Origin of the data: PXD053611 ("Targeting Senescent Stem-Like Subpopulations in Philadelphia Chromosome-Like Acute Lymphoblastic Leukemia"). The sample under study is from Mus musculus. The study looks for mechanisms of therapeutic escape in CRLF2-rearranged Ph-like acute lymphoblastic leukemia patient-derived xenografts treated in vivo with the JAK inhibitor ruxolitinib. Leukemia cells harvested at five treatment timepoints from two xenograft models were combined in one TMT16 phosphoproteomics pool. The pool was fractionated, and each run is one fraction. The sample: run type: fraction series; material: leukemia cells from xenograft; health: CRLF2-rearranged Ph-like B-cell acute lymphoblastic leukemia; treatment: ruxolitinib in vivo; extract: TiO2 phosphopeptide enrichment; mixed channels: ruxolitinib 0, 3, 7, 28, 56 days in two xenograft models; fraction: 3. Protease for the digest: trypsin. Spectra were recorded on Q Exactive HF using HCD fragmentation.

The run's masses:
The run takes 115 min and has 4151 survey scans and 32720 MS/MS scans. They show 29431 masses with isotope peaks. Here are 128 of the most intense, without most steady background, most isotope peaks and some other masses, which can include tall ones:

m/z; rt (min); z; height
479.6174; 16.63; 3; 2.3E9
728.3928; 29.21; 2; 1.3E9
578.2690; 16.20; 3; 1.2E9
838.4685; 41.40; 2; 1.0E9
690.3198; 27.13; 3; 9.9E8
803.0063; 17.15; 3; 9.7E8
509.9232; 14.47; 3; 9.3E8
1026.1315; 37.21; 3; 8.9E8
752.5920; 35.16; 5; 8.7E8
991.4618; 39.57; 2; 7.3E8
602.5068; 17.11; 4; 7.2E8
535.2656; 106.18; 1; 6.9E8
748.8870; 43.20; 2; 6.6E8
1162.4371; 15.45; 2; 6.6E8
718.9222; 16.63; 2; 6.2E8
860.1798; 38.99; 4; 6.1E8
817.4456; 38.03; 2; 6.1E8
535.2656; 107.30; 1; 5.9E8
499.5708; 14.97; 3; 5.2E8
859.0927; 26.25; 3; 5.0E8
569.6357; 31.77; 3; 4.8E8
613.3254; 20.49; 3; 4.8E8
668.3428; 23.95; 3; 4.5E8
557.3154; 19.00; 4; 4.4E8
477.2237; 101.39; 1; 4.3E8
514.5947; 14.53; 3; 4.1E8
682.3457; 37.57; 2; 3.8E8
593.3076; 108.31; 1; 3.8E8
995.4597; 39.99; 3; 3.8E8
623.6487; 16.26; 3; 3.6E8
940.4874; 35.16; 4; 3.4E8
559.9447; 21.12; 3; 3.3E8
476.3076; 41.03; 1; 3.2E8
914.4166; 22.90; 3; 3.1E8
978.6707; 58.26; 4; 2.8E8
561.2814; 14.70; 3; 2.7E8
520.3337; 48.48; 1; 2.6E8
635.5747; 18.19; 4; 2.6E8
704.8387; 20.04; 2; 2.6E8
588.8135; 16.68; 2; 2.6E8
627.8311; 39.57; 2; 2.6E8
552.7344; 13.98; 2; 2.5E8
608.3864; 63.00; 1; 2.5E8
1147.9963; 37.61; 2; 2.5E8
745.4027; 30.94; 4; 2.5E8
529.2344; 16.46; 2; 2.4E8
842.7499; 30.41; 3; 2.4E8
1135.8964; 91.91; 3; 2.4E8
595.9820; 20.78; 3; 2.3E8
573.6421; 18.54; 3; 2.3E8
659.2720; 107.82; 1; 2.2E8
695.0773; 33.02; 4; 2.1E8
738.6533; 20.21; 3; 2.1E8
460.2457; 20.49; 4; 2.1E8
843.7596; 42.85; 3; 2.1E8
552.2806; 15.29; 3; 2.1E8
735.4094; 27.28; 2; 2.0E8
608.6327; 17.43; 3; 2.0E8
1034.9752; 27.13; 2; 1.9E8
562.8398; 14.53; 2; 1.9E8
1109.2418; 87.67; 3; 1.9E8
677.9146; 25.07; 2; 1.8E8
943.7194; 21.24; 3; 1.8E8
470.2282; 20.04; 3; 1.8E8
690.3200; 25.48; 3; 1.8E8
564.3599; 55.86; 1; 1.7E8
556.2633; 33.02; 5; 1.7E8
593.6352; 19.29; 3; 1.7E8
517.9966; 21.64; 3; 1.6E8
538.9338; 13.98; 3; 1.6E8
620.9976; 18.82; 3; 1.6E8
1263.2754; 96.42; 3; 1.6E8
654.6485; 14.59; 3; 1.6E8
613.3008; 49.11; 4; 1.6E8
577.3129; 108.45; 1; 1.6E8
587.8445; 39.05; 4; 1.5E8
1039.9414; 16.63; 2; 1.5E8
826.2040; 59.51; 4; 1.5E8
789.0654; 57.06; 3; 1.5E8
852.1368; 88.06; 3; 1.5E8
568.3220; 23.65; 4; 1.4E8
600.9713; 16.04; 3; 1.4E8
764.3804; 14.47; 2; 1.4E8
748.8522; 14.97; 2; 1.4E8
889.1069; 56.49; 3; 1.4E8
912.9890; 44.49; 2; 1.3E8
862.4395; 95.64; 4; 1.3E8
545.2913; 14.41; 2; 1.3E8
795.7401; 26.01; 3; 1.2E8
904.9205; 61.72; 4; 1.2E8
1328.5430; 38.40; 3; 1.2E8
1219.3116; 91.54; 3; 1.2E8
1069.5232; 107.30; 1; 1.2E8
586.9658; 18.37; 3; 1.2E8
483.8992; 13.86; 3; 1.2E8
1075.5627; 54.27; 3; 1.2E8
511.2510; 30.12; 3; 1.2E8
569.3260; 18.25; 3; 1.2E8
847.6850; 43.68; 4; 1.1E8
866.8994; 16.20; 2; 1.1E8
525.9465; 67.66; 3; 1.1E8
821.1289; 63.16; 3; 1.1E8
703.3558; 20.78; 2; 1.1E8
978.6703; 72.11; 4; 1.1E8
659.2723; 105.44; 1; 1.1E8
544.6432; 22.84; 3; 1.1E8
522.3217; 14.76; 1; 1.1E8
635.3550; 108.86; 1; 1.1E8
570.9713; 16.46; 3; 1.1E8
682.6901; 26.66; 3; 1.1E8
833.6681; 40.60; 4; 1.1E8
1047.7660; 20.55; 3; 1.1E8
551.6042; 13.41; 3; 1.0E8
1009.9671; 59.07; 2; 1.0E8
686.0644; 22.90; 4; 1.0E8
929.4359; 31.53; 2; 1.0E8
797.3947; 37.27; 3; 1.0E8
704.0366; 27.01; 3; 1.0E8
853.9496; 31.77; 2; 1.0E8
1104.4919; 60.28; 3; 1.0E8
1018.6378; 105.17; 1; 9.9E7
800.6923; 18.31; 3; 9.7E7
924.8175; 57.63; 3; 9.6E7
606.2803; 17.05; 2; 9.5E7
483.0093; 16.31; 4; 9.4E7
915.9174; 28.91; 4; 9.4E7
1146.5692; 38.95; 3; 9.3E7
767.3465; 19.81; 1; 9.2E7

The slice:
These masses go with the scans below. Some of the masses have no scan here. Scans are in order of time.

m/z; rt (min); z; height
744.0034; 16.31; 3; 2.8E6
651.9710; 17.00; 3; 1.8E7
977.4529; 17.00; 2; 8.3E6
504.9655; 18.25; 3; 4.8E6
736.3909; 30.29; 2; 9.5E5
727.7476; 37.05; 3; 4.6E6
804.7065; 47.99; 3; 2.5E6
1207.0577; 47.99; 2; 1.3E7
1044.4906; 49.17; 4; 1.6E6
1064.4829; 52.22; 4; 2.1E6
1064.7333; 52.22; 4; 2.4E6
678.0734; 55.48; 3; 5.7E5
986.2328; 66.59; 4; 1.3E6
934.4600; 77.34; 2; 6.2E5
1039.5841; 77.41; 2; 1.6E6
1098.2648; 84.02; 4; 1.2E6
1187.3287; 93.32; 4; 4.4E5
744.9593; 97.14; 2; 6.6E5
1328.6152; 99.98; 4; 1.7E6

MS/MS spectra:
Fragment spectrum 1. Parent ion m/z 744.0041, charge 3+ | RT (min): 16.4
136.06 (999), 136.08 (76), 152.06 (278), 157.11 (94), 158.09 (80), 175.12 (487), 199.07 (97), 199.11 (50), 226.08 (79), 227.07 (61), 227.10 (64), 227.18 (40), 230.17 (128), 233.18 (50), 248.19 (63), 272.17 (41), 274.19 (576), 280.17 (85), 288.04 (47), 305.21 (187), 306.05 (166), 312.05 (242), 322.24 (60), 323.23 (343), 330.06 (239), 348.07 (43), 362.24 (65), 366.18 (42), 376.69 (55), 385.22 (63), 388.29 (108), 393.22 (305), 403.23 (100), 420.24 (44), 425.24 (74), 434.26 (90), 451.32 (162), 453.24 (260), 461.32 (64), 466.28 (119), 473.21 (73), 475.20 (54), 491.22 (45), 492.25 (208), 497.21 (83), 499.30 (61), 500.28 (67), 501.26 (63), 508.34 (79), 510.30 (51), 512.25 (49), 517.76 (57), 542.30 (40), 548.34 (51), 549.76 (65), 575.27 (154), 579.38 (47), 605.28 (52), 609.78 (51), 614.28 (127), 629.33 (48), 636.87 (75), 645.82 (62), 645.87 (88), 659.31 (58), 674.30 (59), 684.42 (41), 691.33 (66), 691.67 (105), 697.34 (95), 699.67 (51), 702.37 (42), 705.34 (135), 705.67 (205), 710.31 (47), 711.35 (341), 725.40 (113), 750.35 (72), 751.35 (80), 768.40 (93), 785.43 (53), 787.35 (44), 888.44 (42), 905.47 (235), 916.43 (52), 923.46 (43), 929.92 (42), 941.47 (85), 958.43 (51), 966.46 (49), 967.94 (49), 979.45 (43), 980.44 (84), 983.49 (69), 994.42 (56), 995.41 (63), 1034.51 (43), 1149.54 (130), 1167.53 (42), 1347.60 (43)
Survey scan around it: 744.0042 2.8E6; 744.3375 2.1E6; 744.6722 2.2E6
Fragment annotation: 175.12 y_1, 274.19 y_2, 403.23 y_3, 280.17 y_4^2+, 785.43 y_6, 393.22 y_6^2+, 434.26 b_1, 905.47 b_5, 453.24 b_5^2+, 1034.51 b_6, 517.76 b_6^2+, 1149.54 b_7, 575.27 b_7^2+, 157.11 y_1-H2O, 158.09 y_1-NH3, 385.22 y_3-H2O, 542.30 y_4-NH3, 768.40 y_6-NH3, 983.49 y_8-H3PO4, 492.25 y_8-H3PO4^2+, 549.76 y_9-H3PO4^2+, 614.28 y_10-H3PO4^2+, 702.37 b_3-NH3, 888.44 b_5-NH3, 609.78 b_8-H3PO4^2+, 1347.60 b_9-H3PO4, 674.30 b_9-H3PO4^2+, 787.35 b_11-H3PO4^2+, 929.92 b_13-H3PO4^2+, 711.35 precursor-H3PO4^3+, 512.25 int EPER, 305.21 whole tag
Match: (+304.21)-EREADEDS(+79.97)EPEREVR (0.99)

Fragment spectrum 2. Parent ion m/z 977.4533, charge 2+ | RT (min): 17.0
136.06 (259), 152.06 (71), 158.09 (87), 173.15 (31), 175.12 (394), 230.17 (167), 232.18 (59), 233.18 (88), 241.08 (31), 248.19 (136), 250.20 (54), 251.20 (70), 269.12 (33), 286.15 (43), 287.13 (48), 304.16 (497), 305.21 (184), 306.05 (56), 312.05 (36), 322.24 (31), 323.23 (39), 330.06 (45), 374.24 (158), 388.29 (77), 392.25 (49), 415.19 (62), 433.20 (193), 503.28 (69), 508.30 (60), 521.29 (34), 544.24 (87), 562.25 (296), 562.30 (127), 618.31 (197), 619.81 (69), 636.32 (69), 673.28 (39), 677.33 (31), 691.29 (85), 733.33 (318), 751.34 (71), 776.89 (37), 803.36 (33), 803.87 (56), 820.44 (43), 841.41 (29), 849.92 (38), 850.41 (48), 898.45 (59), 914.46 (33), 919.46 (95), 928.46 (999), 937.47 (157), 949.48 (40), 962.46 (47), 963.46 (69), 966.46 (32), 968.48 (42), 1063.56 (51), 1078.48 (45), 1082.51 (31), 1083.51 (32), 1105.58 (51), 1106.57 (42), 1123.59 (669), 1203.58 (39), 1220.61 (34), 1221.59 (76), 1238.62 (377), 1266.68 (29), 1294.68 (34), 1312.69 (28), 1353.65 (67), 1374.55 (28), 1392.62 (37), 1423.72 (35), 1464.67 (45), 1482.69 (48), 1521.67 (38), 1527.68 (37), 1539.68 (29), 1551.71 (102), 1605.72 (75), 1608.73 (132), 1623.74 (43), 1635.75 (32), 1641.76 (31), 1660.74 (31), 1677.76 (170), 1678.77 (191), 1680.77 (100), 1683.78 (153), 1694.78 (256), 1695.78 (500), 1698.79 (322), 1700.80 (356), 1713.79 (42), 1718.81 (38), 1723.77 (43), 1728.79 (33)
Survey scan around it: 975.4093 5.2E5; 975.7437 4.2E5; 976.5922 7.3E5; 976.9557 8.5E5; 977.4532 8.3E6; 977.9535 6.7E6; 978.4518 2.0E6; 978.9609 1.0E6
Fragment annotation: 175.12 y_1, 304.16 y_2, 433.20 y_3, 562.25 y_4, 691.29 y_5, 1123.59 y_6, 562.30 y_6^2+, 1238.62 y_7, 619.81 y_7^2+, 1353.65 y_8, 677.33 y_8^2+, 1482.69 y_9, 158.09 y_1-NH3, 286.15 y_2-H2O, 287.13 y_2-NH3, 415.19 y_3-H2O, 544.24 y_4-H2O, 673.28 y_5-H2O, 1105.58 y_6-H2O, 1106.57 y_6-NH3, 1220.61 y_7-H2O, 1221.59 y_7-NH3, 1464.67 y_9-H2O, 503.28 b_2-H3PO4, 618.31 b_3-H3PO4, 733.33 b_4-H3PO4, 1294.68 b_6-H3PO4, 1423.72 b_7-H3PO4, 776.89 b_8-H3PO4^2+, 841.41 b_9-H3PO4^2+, 928.46 precursor-H3PO4^2+, 820.44 int K(+304.21)EEE, 305.21 whole tag
Match: (+304.21)-S(+79.97)EDDK(+304.21)EEEER (0.99)

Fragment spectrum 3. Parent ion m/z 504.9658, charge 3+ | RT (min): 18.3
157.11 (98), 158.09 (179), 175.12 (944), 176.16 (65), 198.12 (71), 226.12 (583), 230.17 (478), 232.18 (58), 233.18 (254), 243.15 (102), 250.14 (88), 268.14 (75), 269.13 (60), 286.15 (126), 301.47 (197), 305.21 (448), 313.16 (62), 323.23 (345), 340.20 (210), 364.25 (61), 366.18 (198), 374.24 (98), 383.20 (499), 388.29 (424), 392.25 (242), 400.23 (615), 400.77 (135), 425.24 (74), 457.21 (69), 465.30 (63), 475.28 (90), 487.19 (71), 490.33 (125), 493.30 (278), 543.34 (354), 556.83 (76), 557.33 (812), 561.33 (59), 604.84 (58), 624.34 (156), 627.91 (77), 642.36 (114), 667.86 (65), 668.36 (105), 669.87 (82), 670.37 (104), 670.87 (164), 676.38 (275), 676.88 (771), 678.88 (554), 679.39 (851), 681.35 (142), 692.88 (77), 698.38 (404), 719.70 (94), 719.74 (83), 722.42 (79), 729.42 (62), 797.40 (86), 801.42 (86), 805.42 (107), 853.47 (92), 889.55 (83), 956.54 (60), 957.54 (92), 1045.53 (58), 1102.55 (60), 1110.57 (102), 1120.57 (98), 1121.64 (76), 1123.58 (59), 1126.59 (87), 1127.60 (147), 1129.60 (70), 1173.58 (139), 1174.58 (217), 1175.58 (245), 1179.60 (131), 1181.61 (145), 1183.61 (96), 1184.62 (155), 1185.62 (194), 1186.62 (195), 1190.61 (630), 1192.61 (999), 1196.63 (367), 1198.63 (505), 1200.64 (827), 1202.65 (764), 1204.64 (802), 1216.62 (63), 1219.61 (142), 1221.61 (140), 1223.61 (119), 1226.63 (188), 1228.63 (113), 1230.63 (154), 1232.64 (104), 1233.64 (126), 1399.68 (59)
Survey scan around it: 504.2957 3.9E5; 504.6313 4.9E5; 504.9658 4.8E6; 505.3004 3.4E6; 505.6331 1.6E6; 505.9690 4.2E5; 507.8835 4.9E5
Fragment annotation: 175.12 y_1, 400.23 y_3, 889.55 y_5, 1121.64 y_7, 561.33 y_7^2+, 392.25 b_1, 493.30 b_2, 624.34 b_3, 681.35 b_4, 557.33 b_5^2+, 157.11 y_1-H2O, 158.09 y_1-NH3, 286.15 y_2-NH3, 383.20 y_3-NH3, 475.28 b_2-H2O, 364.25 a_1, 465.30 a_2, 722.42 int TMGK(+304.21), 305.21 whole tag
Match: (+304.21)-STMGK(+304.21)PQR (0.99)

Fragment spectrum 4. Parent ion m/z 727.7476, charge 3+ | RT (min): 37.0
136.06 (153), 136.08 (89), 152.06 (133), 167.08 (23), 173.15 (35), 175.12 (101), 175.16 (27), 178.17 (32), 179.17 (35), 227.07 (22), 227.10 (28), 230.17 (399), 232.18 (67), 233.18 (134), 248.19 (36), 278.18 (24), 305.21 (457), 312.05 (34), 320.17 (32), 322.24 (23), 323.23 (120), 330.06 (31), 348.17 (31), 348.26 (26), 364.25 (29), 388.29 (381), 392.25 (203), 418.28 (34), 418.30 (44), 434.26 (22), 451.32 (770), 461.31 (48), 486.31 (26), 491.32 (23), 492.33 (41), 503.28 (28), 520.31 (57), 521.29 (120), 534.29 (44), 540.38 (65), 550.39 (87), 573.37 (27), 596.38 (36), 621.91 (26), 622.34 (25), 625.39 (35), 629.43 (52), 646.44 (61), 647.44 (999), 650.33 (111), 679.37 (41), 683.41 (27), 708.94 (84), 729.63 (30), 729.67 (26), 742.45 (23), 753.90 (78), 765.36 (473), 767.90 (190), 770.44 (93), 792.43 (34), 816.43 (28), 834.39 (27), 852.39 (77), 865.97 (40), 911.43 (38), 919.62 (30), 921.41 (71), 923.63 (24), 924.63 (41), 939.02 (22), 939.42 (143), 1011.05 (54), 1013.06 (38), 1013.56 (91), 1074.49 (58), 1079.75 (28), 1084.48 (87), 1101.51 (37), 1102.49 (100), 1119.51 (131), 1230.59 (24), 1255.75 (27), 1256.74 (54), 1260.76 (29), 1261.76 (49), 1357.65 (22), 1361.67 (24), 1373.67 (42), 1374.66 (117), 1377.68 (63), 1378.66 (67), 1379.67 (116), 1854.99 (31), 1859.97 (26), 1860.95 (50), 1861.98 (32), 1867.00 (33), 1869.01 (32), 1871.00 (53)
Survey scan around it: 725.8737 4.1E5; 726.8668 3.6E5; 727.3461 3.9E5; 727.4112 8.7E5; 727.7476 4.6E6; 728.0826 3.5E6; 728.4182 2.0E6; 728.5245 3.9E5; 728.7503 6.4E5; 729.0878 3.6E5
Fragment annotation: 451.32 y_1, 550.39 y_2, 647.44 y_3, 1079.75 y_4, 540.38 y_4^2+, 621.91 y_5^2+, 708.94 y_7^2+, 392.25 b_1, 521.29 b_2, 650.33 b_3, 765.36 b_4, 852.39 b_5, 939.42 b_6, 1102.49 b_7, 767.90 b_8^2+, 816.43 b_9^2+, 865.97 b_10^2+, 629.43 y_3-H2O, 503.28 b_2-H2O, 834.39 b_5-H2O, 921.41 b_6-H2O, 1084.48 b_7-H2O, 364.25 a_1, 622.34 a_3, 911.43 a_6, 1074.49 a_7, 596.38 int YK(+304.21), 683.41 int SYK(+304.21), 770.44 int SSYK(+304.21), 136.08 immonium Y, 305.21 whole tag
Match: (+304.21)-SEEDSSYK(+304.21)PVK(+304.21) (0.99)

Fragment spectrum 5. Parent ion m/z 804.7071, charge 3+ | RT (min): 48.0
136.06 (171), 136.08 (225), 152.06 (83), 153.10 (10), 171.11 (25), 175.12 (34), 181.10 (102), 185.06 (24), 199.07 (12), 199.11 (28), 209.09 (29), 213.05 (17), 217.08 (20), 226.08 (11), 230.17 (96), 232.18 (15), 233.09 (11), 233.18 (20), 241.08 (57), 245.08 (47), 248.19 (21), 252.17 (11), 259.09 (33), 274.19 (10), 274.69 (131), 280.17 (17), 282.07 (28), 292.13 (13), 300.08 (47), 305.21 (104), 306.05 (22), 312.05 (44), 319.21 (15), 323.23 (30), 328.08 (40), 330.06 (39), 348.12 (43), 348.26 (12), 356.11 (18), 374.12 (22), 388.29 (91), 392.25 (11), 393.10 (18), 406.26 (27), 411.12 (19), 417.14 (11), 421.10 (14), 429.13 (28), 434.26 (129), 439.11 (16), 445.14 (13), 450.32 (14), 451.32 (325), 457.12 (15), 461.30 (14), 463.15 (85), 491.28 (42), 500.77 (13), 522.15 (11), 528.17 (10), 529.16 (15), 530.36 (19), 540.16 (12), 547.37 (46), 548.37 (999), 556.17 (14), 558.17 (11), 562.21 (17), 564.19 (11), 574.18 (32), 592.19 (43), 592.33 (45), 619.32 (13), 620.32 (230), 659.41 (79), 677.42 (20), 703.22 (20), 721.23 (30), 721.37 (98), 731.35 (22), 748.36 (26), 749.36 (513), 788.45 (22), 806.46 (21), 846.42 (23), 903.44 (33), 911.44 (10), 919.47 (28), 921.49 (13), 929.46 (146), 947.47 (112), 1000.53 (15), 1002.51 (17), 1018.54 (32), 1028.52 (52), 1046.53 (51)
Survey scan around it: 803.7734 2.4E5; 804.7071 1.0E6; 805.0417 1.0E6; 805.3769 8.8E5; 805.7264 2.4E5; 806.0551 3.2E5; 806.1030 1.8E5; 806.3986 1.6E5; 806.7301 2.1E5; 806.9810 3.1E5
Fragment annotation: 451.32 y_1, 548.37 y_2, 274.69 y_2^2+, 677.42 y_3, 806.46 y_4, 921.49 y_5, 434.26 b_1, 491.28 b_2, 620.32 b_3, 749.36 b_4, 846.42 b_5, 947.47 b_6, 1046.53 b_7, 530.36 y_2-H2O, 659.41 y_3-H2O, 788.45 y_4-H2O, 731.35 b_4-H2O, 929.46 b_6-H2O, 1028.52 b_7-H2O, 406.26 a_1, 592.33 a_3, 721.37 a_4, 919.47 a_6, 1018.54 a_7, 171.11 int PT-CO, 181.10 int PT-H2O, 199.11 int PT, 217.08 int DE-CO, 241.08 int EE-H2O, 245.08 int DE, 259.09 int EE, 356.11 int DEE-H2O, 374.12 int DEE, 136.08 immonium Y, 305.21 whole tag
Match: (+304.21)-EGEEPTVYS(+79.97)DDEEPK(+304.21) (0.75); alternatively (+304.21)-EGEEPTVY(+79.97)SDDEEPK(+304.21) (0.25)

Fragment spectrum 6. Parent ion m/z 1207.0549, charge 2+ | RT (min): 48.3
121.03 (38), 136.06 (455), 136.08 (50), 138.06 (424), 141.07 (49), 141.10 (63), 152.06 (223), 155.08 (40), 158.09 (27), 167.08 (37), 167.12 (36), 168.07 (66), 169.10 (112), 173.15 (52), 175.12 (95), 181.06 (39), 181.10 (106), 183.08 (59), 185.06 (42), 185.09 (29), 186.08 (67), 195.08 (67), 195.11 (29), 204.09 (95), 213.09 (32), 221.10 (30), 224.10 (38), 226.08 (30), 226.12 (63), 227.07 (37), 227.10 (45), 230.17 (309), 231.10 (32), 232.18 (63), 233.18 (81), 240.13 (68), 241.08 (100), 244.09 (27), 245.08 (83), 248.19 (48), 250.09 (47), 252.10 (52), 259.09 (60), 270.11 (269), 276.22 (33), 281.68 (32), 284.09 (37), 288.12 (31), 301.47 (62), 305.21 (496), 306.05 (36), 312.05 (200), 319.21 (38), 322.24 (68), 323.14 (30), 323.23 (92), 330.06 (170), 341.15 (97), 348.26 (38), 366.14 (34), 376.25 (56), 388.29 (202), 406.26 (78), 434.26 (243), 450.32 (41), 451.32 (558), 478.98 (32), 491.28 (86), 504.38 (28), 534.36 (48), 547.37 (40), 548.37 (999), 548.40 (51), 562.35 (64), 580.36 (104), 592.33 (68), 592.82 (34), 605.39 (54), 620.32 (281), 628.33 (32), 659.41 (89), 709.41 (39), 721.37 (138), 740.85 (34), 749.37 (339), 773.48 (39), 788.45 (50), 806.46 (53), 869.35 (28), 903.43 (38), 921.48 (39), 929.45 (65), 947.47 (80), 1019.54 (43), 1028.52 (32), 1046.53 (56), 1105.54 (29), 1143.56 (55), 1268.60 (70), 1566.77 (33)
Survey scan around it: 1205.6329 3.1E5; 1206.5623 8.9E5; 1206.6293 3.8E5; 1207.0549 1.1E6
Fragment annotation: 451.32 y_1, 548.37 y_2, 806.46 y_4, 921.48 y_5, 434.26 b_1, 491.28 b_2, 620.32 b_3, 749.37 b_4, 947.47 b_6, 1046.53 b_7, 659.41 y_3-H2O, 788.45 y_4-H2O, 1105.54 y_7-H3PO4, 1268.60 y_8-H3PO4, 929.45 b_6-H2O, 1028.52 b_7-H2O, 406.26 a_1, 592.33 a_3, 721.37 a_4, 136.08 immonium Y, 305.21 whole tag
Match: (+304.21)-EGEEPTVYS(+79.97)DDEEPK(+304.21) as its M+1 isotope (0.95)

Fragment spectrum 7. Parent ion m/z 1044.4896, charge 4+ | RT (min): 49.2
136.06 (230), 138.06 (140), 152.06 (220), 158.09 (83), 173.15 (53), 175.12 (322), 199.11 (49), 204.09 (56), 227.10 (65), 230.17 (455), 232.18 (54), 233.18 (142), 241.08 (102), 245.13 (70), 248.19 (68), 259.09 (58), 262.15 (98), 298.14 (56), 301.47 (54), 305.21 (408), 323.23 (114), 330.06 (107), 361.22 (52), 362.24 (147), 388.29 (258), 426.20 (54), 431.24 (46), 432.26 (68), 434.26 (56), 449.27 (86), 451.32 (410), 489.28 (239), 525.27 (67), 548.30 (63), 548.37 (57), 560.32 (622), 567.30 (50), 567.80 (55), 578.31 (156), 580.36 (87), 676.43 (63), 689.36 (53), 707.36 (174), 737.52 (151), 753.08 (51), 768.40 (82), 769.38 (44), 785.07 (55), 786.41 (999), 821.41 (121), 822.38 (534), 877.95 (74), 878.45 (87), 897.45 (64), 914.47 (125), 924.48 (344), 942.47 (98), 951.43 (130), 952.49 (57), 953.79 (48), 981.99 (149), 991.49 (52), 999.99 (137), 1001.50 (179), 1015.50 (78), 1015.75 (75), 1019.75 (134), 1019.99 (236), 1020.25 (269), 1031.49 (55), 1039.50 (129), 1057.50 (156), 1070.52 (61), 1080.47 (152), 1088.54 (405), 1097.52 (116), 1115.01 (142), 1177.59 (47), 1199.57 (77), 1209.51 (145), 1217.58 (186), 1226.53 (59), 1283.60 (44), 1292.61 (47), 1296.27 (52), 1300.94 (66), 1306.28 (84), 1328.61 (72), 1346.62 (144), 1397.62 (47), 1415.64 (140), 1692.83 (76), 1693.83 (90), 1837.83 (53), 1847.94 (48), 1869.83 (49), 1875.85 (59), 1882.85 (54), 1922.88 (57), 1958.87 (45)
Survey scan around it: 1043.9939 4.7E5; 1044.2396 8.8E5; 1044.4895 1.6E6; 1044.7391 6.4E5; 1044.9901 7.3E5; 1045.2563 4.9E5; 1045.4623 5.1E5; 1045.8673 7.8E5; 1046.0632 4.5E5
Fragment annotation: 175.12 y_1, 262.15 y_2, 361.22 y_3, 432.26 y_4, 489.28 y_5, 560.32 y_6, 689.36 y_7, 786.41 y_8, 914.47 y_9, 1001.50 y_10, 1088.54 y_11, 1217.58 y_12, 1346.62 y_13, 362.24 b_1, 449.27 b_2, 578.31 b_3, 707.36 b_4, 822.38 b_5, 951.43 b_6, 1080.47 b_7, 1209.51 b_8, 821.41 b_9^2+, 877.95 b_10^2+, 942.47 b_11^2+, 999.99 b_12^2+, 1057.50 b_13^2+, 1115.01 b_14^2+, 158.09 y_1-NH3, 245.13 y_2-NH3, 768.40 y_8-H2O, 769.38 y_8-NH3, 897.45 y_9-NH3, 1070.52 y_11-H2O, 1328.61 y_13-H2O, 1415.64 y_14-H3PO4, 1847.94 y_15-H3PO4, 924.48 y_15-H3PO4^2+, 981.99 y_16-H3PO4^2+, 1039.50 y_17-H3PO4^2+, 1019.75 precursor-H3PO4^4+, 199.11 int PE-CO, 227.10 int PE, 241.08 int EE-H2O, 259.09 int EE, 298.14 int PEA, 426.20 int QPEA, 525.27 int PEAGAV, 305.21 whole tag, 878.45 b_10^2+ M+1, 1019.99 precursor-H3PO4^4+ M+1, 1020.25 precursor-H3PO4^4+ M+2
Match: (+304.21)-GSEEDEEEK(+304.21)LEDDDK(+304.21)S(+79.97)EESSQPEAGAVSR as its M+1 isotope (0.99)

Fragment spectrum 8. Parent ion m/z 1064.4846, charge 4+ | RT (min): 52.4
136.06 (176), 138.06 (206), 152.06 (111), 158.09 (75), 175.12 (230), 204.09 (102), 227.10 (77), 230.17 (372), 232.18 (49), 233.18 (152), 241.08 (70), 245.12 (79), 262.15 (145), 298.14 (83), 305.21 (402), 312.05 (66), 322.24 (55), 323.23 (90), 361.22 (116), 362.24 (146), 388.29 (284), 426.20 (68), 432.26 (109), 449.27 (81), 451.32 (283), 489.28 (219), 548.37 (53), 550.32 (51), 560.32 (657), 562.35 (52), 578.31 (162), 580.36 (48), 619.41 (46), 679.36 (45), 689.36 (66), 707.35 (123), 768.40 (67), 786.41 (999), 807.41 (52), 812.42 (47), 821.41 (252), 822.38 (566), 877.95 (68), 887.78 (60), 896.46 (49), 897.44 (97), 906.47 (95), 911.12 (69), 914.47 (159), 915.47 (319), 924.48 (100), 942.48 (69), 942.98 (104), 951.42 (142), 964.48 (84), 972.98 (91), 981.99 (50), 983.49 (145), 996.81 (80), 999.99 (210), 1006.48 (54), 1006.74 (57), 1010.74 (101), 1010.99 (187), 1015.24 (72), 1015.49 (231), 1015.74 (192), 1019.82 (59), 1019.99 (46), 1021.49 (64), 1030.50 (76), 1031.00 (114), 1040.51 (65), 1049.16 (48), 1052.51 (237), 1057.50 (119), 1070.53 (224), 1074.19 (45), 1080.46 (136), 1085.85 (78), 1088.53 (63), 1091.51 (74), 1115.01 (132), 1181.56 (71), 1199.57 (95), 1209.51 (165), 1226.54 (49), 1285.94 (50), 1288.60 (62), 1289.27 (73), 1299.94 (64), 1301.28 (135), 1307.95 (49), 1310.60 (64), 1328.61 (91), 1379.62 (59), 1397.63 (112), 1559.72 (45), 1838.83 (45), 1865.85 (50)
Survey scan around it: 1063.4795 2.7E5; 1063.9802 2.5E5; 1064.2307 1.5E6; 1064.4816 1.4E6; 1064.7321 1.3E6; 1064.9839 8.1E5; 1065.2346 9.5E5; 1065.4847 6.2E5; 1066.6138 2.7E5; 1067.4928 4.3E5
Fragment annotation: 175.12 y_1, 262.15 y_2, 361.22 y_3, 432.26 y_4, 489.28 y_5, 560.32 y_6, 689.36 y_7, 786.41 y_8, 914.47 y_9, 362.24 b_1, 449.27 b_2, 578.31 b_3, 707.35 b_4, 822.38 b_5, 951.42 b_6, 1080.46 b_7, 1209.51 b_8, 821.41 b_9^2+, 877.95 b_10^2+, 942.48 b_11^2+, 999.99 b_12^2+, 1057.50 b_13^2+, 1115.01 b_14^2+, 887.78 b_15^3+, 158.09 y_1-NH3, 245.12 y_2-NH3, 768.40 y_8-H2O, 896.46 y_9-H2O, 897.44 y_9-NH3, 983.49 y_10-H3PO4, 1070.53 y_11-H3PO4, 1199.57 y_12-H3PO4, 1328.61 y_13-H3PO4, 550.32 a_3, 679.36 a_4, 227.10 int PE, 298.14 int PEA, 426.20 int QPEA, 562.35 int EK(+304.21), 305.21 whole tag, 915.47 y_9 M+1, 942.98 b_11^2+ M+1
Match: (+304.21)-GSEEDEEEK(+304.21)LEDDDK(+304.21)S(+79.97)EESS(+79.97)QPEAGAVSR as its M+1 isotope (0.95)

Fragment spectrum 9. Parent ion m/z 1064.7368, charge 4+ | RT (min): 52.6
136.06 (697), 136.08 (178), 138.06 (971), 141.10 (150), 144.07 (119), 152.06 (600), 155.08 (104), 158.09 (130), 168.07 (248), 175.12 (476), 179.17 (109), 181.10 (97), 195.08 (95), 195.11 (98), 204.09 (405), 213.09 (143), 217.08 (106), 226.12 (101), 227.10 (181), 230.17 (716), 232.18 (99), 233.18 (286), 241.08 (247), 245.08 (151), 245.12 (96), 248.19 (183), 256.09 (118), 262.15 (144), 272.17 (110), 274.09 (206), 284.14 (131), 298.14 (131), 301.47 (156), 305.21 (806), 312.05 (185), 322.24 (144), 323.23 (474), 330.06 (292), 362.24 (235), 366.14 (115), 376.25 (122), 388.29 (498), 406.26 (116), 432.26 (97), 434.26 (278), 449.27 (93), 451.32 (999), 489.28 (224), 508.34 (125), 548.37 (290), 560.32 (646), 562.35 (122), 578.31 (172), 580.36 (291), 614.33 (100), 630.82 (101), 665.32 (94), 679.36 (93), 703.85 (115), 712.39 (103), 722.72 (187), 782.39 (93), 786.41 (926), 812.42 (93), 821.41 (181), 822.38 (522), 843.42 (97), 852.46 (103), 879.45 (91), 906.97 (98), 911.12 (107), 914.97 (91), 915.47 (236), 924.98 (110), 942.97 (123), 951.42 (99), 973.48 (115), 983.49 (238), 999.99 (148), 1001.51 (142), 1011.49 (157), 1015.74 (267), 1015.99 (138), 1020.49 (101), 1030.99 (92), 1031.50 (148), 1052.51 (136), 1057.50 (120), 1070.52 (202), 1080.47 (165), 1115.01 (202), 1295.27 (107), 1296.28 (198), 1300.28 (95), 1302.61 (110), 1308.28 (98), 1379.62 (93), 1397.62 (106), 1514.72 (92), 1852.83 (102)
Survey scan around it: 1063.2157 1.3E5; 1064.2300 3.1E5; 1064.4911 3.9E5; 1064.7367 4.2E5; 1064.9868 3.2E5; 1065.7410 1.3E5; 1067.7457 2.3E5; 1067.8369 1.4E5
Fragment annotation: 175.12 y_1, 262.15 y_2, 432.26 y_4, 489.28 y_5, 560.32 y_6, 786.41 y_8, 1001.51 y_10, 362.24 b_1, 449.27 b_2, 578.31 b_3, 822.38 b_5, 951.42 b_6, 1080.47 b_7, 821.41 b_9^2+, 999.99 b_12^2+, 1057.50 b_13^2+, 1115.01 b_14^2+, 158.09 y_1-NH3, 245.12 y_2-NH3, 983.49 y_10-H2O, 1070.52 y_11-H3PO4, 298.14 int PEA, 305.21 whole tag
Match: (+304.21)-GSEEDEEEK(+304.21)LEDDDK(+304.21)S(+79.97)EES(+79.97)SQPEAGAVSR as its M+2 isotope (0.70); alternatively (+304.21)-GSEEDEEEK(+304.21)LEDDDK(+304.21)S(+79.97)EESS(+79.97)QPEAGAVSR as its M+2 isotope (0.25)

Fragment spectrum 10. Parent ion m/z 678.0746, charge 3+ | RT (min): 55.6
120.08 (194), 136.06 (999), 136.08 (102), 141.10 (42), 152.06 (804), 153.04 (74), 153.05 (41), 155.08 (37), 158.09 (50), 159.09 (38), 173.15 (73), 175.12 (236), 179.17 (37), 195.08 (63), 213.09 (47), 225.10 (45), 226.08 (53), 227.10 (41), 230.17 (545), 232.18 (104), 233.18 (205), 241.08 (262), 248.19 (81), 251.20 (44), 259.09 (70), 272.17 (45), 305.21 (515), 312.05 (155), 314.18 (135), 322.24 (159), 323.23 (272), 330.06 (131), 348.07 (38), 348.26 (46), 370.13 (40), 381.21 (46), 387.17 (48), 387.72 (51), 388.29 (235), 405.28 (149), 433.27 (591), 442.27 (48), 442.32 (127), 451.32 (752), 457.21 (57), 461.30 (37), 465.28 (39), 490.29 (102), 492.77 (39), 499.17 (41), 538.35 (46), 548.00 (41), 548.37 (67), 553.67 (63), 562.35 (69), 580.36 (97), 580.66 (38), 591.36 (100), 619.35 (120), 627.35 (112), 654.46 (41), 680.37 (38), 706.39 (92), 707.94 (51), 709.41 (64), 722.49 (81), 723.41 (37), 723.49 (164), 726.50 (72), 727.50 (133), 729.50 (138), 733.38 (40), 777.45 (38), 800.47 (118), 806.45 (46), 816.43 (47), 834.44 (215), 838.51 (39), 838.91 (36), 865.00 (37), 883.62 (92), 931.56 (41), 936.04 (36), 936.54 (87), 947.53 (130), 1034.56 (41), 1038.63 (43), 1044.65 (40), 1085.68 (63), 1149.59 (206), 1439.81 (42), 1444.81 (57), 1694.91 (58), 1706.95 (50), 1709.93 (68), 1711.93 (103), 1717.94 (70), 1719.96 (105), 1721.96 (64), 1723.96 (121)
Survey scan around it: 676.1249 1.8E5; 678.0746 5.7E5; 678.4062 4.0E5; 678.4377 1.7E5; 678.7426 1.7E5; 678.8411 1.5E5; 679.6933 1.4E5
Fragment annotation: 451.32 y_1, 883.62 y_2, 442.32 y_2^2+, 1085.68 y_4, 800.47 y_8^2+, 433.27 b_1, 619.35 b_2, 706.39 b_3, 834.44 b_4, 947.53 b_5, 1034.56 b_6, 1149.59 b_7, 816.43 b_4-H2O, 405.28 a_1, 591.36 a_2, 806.45 a_4, 159.09 immonium W, 305.21 whole tag
Match: (+304.21)-QWSQLSDK(+304.21)K(+304.21) (0.99)

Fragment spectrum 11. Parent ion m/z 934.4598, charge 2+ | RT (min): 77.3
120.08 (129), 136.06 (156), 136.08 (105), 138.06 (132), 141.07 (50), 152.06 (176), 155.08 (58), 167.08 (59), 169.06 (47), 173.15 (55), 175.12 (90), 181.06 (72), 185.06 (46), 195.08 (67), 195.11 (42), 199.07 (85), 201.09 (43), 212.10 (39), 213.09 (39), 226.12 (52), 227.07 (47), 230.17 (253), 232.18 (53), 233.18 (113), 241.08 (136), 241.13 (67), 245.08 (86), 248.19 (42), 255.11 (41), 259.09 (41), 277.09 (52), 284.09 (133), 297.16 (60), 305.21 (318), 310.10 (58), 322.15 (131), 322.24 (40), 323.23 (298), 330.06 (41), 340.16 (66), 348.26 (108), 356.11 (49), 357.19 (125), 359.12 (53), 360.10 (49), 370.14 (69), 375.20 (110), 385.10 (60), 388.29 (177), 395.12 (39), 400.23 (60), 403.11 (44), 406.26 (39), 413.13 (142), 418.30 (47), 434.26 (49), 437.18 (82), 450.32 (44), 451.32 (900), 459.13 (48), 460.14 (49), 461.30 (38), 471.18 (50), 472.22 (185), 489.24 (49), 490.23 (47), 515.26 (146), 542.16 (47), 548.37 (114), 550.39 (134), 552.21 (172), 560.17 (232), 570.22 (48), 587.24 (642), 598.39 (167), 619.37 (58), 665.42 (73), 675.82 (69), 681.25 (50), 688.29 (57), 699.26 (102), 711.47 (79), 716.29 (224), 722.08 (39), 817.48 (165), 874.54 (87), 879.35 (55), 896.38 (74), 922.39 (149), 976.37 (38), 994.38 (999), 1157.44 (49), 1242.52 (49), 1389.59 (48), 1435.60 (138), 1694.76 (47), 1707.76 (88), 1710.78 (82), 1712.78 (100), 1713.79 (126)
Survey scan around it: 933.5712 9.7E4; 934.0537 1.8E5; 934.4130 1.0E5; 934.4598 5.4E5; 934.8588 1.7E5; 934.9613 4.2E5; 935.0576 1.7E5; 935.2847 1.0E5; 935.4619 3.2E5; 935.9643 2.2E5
Fragment annotation: 451.32 y_1, 598.39 y_2, 711.47 y_3, 874.54 y_4, 201.09 b_2, 357.19 b_3, 472.22 b_4, 587.24 b_5, 716.29 b_6, 879.35 b_7, 994.38 b_8, 1157.44 b_9, 340.16 b_3-NH3, 570.22 b_5-NH3, 699.26 b_6-NH3, 976.37 b_8-H2O, 688.29 a_6, 360.10 int DDE, 120.08 immonium F, 136.08 immonium Y, 305.21 whole tag
Match: (+42.01)-GTRDDEYDYLFK(+304.21) (0.99)

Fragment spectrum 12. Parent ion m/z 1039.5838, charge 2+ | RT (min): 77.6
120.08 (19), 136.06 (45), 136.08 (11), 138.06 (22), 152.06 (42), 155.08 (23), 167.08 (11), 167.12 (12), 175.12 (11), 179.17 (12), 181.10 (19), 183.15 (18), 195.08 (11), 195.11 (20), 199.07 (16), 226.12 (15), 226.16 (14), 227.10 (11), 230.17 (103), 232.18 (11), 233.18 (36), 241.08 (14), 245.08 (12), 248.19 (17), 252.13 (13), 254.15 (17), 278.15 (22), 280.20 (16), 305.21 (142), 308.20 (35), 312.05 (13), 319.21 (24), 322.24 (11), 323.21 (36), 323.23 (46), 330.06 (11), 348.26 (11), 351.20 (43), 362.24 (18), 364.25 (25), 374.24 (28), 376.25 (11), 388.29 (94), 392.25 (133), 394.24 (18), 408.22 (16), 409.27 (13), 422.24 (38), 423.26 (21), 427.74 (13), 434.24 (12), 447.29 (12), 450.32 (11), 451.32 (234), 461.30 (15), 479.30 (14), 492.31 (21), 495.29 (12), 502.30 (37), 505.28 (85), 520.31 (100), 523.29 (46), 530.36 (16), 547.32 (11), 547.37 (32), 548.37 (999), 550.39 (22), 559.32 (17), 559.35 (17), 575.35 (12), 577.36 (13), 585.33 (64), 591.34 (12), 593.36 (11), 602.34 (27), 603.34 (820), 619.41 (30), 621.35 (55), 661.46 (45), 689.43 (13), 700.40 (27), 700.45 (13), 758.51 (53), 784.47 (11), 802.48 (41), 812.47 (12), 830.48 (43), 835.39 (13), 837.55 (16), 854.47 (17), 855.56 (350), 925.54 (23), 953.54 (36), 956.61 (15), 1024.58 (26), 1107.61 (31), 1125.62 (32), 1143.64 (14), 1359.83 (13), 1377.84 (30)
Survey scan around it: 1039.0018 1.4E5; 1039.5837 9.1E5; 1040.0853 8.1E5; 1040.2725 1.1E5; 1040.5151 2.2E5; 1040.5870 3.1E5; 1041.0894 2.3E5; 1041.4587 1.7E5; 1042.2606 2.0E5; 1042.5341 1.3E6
Fragment annotation: 451.32 y_1, 548.37 y_2, 661.46 y_3, 758.51 y_4, 855.56 y_5, 956.61 y_6, 1377.84 y_11, 689.43 y_11^2+, 392.25 b_1, 520.31 b_2, 530.36 y_2-H2O, 1359.83 y_11-H2O, 502.30 b_2-H2O, 603.34 b_3-H3PO4, 700.40 b_4-H3PO4, 854.47 b_6-H3PO4, 953.54 b_7-H3PO4, 1024.58 b_8-H3PO4, 1125.62 b_9-H3PO4, 364.25 a_1, 492.31 a_2, 155.08 int PG, 167.12 int PP-CO, 195.11 int PP, 252.13 int PPG, 254.15 int PGV, 308.20 int PPI, 351.20 int PPGV, 422.24 int PPGVA, 523.29 int PPGVAT, 305.21 whole tag
Match: (+304.21)-SQT(+79.97)PPGVATPPIPK(+304.21) (0.99)

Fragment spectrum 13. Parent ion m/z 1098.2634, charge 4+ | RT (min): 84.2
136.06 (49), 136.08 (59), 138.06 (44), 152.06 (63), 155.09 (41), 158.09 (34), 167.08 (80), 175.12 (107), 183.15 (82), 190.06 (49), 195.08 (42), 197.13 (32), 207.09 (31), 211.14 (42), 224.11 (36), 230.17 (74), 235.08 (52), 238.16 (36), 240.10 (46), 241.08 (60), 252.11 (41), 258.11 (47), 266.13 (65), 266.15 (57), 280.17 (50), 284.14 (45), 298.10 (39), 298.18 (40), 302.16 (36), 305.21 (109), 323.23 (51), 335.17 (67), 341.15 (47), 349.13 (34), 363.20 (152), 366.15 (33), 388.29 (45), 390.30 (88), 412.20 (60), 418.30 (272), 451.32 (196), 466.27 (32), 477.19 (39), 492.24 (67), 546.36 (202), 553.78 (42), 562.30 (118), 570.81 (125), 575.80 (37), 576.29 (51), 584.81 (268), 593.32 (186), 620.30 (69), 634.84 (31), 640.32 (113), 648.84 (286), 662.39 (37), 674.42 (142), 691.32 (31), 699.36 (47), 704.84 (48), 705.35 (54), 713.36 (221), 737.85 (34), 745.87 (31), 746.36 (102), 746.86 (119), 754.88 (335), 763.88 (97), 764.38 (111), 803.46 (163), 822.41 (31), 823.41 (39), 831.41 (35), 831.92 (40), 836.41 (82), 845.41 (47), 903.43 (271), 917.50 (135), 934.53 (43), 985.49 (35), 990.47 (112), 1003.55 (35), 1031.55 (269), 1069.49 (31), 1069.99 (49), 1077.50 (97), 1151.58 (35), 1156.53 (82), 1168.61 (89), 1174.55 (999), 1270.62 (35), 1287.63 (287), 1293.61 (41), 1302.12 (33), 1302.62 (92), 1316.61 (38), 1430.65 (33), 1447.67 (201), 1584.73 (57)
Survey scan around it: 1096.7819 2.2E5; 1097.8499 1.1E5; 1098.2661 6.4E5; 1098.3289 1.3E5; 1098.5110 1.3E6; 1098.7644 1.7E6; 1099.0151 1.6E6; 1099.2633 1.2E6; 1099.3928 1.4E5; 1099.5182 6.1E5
Fragment annotation: 175.12 y_1, 363.20 y_3, 492.24 y_4, 620.30 y_5, 903.43 y_7, 990.47 y_8, 1077.50 y_9, 1174.55 y_10, 1287.63 y_11, 1447.67 y_12, 1584.73 y_13, 1069.49 y_18^2+, 418.30 b_1, 546.36 b_2, 674.42 b_3, 803.46 b_4, 917.50 b_5, 1031.55 b_6, 1168.61 b_7, 584.81 b_7^2+, 648.84 b_8^2+, 713.36 b_9^2+, 763.88 b_10^2+, 845.41 b_11^2+, 158.09 y_1-NH3, 1156.53 y_10-H2O, 1430.65 y_12-NH3, 1302.12 y_23-H3PO4^2+, 1151.58 b_7-NH3, 575.80 b_7-H2O^2+, 576.29 b_7-NH3^2+, 640.32 b_8-NH3^2+, 704.84 b_9-NH3^2+, 754.88 b_10-H2O^2+, 836.41 b_11-H2O^2+, 985.49 b_14-NH3^2+, 390.30 a_1, 1003.55 a_6, 183.15 int PL-CO, 197.13 int PV, 211.14 int PL, 224.11 int NH-CO, 240.10 int QE-H2O, 252.11 int NH, 258.11 int QE, 266.13 int HQ, 280.17 int PLS-H2O, 284.14 int PW, 298.10 int HC(+57.02), 298.18 int PLS, 366.15 int NNH, 412.20 int PWQ, 691.32 int PVENNH, 136.08 immonium Y, 305.21 whole tag, 705.35 b_9-NH3^2+ M+1, 764.38 b_10^2+ M+1, 1069.99 y_18^2+ M+1, 1302.62 y_23-H3PO4^2+ M+1
Match: (+304.21)-LQQENNHQETYPLSVS(+79.97)PVENNHC(+57.02)LPSSPWQESTR (0.75); alternatively (+304.21)-LQQENNHQETYPLS(+79.97)VSPVENNHC(+57.02)LPSSPWQESTR (0.20); alternatively (+304.21)-LQQENNHQET(+79.97)YPLSVSPVENNHC(+57.02)LPSSPWQESTR (0.05)

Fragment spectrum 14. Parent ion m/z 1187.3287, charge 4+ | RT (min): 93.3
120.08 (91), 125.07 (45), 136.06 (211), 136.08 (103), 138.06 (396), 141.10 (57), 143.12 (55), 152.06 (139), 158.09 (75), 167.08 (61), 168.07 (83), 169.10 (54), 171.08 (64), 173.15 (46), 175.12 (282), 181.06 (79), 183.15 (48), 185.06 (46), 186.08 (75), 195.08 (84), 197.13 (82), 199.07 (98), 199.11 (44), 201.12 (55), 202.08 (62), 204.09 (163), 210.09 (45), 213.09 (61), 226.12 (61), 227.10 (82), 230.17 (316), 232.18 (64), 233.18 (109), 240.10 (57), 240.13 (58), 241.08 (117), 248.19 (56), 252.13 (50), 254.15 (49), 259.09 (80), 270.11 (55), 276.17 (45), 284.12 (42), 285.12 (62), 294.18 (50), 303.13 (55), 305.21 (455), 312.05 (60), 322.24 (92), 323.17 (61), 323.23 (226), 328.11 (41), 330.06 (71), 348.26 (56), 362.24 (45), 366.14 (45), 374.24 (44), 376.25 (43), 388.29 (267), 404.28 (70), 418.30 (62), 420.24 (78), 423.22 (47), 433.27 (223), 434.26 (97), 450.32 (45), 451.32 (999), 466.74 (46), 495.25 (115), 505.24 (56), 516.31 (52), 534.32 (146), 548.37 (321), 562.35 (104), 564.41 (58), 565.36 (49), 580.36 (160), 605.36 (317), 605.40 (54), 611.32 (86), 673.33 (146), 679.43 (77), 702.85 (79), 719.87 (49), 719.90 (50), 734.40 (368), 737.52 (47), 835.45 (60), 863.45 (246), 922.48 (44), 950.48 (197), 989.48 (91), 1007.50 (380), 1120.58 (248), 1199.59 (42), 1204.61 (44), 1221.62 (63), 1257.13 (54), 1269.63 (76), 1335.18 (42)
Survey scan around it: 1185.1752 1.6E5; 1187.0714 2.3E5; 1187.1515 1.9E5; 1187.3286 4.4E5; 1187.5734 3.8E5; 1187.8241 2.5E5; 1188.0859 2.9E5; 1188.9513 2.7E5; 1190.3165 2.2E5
Fragment annotation: 175.12 y_1, 505.24 y_4, 673.33 y_6, 433.27 b_1, 534.32 b_2, 605.36 b_3, 734.40 b_4, 863.45 b_5, 950.48 b_6, 1007.50 b_7, 1120.58 b_8, 1221.62 b_9, 158.09 y_1-NH3, 516.31 b_2-H2O, 989.48 b_7-H2O, 1204.61 b_9-NH3, 835.45 a_5, 922.48 a_6, 136.08 immonium Y, 305.21 whole tag
Match: (+304.21)-QTAEESGITNS(+79.97)ASS(+79.97)TLLSEYNVTNNSIALRTPRTPASQDR as its M+2 isotope (0.10); alternatively (+304.21)-QTAEESGITNS(+79.97)AS(+79.97)STLLSEYNVTNNSIALRTPRTPASQDR as its M+2 isotope (0.10); alternatively (+304.21)-QTAEESGITNS(+79.97)ASSTLLS(+79.97)EYNVTNNSIALRTPRTPASQDR as its M+2 isotope (0.10); alternatively (+304.21)-QTAEESGITNS(+79.97)ASST(+79.97)LLSEYNVTNNSIALRTPRTPASQDR as its M+2 isotope (0.10); alternatively none of these (0.60)

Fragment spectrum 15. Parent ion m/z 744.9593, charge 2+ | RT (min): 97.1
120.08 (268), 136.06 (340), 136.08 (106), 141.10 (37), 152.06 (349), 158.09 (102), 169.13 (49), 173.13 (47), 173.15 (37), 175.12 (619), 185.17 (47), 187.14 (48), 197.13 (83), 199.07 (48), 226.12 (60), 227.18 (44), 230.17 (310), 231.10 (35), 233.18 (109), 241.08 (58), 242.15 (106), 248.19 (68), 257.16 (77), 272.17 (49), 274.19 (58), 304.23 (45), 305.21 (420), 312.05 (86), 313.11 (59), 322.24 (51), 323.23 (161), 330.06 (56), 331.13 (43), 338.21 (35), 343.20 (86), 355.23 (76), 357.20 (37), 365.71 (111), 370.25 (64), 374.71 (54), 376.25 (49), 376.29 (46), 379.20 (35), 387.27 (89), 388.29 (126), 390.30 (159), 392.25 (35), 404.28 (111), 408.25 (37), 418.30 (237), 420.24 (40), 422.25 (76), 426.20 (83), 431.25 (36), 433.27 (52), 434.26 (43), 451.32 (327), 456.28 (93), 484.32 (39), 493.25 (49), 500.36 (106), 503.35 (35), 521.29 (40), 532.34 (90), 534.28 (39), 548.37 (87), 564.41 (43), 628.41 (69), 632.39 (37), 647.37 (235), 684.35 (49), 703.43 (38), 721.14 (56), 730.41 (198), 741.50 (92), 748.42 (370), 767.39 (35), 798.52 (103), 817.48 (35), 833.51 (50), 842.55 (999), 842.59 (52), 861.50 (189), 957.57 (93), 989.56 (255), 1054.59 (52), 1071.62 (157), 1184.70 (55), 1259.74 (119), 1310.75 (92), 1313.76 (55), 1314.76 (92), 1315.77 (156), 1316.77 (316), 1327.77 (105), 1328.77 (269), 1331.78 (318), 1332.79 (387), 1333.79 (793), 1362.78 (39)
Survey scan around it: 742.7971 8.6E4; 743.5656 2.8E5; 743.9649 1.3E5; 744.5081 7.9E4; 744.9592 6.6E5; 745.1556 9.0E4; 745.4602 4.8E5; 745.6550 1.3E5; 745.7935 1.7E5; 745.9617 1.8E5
Fragment annotation: 175.12 y_1, 274.19 y_2, 387.27 y_3, 500.36 y_4, 628.41 y_5, 741.50 y_6, 842.55 y_7, 957.57 y_8, 1071.62 y_9, 418.30 b_1, 532.34 b_2, 647.37 b_3, 748.42 b_4, 861.50 b_5, 989.56 b_6, 158.09 y_1-NH3, 257.16 y_2-NH3, 370.25 y_3-NH3, 1054.59 y_9-NH3, 730.41 b_4-H2O, 390.30 a_1, 833.51 a_5, 313.11 int NDT-H2O, 331.13 int NDT, 343.20 int TIQ, 355.23 int IQL, 456.28 int TIQL, 305.21 whole tag
Match: (+304.21)-LNDTIQLLVR (0.99)

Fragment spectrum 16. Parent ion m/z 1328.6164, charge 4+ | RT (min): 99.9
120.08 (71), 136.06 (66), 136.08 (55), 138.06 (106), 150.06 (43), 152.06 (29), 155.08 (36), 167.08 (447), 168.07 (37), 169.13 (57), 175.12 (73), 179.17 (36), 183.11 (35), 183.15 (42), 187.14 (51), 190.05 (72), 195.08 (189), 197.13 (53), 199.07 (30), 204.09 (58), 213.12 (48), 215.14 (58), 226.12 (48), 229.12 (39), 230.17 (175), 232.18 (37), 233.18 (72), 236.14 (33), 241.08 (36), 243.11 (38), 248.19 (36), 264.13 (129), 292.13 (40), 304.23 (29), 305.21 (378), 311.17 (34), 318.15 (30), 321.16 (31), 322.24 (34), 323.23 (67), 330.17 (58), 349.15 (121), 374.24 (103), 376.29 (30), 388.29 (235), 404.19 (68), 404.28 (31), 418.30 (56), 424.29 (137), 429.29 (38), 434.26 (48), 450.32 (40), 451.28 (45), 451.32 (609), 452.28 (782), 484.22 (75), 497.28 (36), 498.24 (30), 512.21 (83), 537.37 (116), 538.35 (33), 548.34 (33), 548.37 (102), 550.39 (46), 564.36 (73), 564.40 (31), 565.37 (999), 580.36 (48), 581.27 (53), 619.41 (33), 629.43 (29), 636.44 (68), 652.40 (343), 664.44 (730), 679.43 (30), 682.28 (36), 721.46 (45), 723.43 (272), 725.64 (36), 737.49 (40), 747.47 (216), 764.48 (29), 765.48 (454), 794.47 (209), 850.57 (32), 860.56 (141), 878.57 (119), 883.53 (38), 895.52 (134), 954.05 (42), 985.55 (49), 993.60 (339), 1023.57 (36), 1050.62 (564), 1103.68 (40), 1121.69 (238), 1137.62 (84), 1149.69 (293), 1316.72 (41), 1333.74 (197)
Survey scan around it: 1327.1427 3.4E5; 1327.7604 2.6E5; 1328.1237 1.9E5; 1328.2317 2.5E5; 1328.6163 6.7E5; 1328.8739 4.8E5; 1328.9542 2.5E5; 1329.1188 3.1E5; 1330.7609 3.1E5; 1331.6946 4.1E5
Fragment annotation: 451.32 y_1, 538.35 y_2, 652.40 y_3, 765.48 y_4, 993.60 y_6, 1149.69 y_7, 452.28 b_1, 747.47 y_4-H2O, 374.24 y_4-H2O^2+, 424.29 a_1, 120.08 immonium F, 136.08 immonium Y, 305.21 whole tag
Match: (+304.21)-FSHSAC(+57.02)YYDANQSM(+15.99)YVFGGC(+57.02)TQSSC(+57.02)NAAFNDLWRLDLNSK(+304.21) as its M+2 isotope (0.50); alternatively none of these (0.50)

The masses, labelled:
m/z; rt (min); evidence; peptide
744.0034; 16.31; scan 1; (+304.21)-EREADEDS(+79.97)EPEREVR
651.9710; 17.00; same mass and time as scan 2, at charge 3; (+304.21)-S(+79.97)EDDK(+304.21)EEEER
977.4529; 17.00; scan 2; (+304.21)-S(+79.97)EDDK(+304.21)EEEER
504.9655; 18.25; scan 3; (+304.21)-STMGK(+304.21)PQR
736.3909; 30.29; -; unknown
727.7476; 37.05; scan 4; (+304.21)-SEEDSSYK(+304.21)PVK(+304.21)
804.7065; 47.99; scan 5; (+304.21)-EGEEPTVYS(+79.97)DDEEPK(+304.21) (site uncertain)
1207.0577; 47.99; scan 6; (+304.21)-EGEEPTVYS(+79.97)DDEEPK(+304.21) as its M+1 isotope
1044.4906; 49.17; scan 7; (+304.21)-GSEEDEEEK(+304.21)LEDDDK(+304.21)S(+79.97)EESSQPEAGAVSR as its M+1 isotope
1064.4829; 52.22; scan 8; (+304.21)-GSEEDEEEK(+304.21)LEDDDK(+304.21)S(+79.97)EESS(+79.97)QPEAGAVSR as its M+1 isotope
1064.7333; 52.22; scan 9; (+304.21)-GSEEDEEEK(+304.21)LEDDDK(+304.21)S(+79.97)EES(+79.97)SQPEAGAVSR as its M+2 isotope (site uncertain)
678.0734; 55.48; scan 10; (+304.21)-QWSQLSDK(+304.21)K(+304.21)
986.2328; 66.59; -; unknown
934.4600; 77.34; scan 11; (+42.01)-GTRDDEYDYLFK(+304.21)
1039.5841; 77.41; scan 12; (+304.21)-SQT(+79.97)PPGVATPPIPK(+304.21)
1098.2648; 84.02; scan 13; (+304.21)-LQQENNHQETYPLSVS(+79.97)PVENNHC(+57.02)LPSSPWQESTR (site uncertain)
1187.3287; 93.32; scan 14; (+304.21)-QTAEESGITNS(+79.97)ASS(+79.97)TLLSEYNVTNNSIALRTPRTPASQDR as its M+2 isotope (only a guess)
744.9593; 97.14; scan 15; (+304.21)-LNDTIQLLVR
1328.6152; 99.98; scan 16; (+304.21)-FSHSAC(+57.02)YYDANQSM(+15.99)YVFGGC(+57.02)TQSSC(+57.02)NAAFNDLWRLDLNSK(+304.21) as its M+2 isotope (uncertain)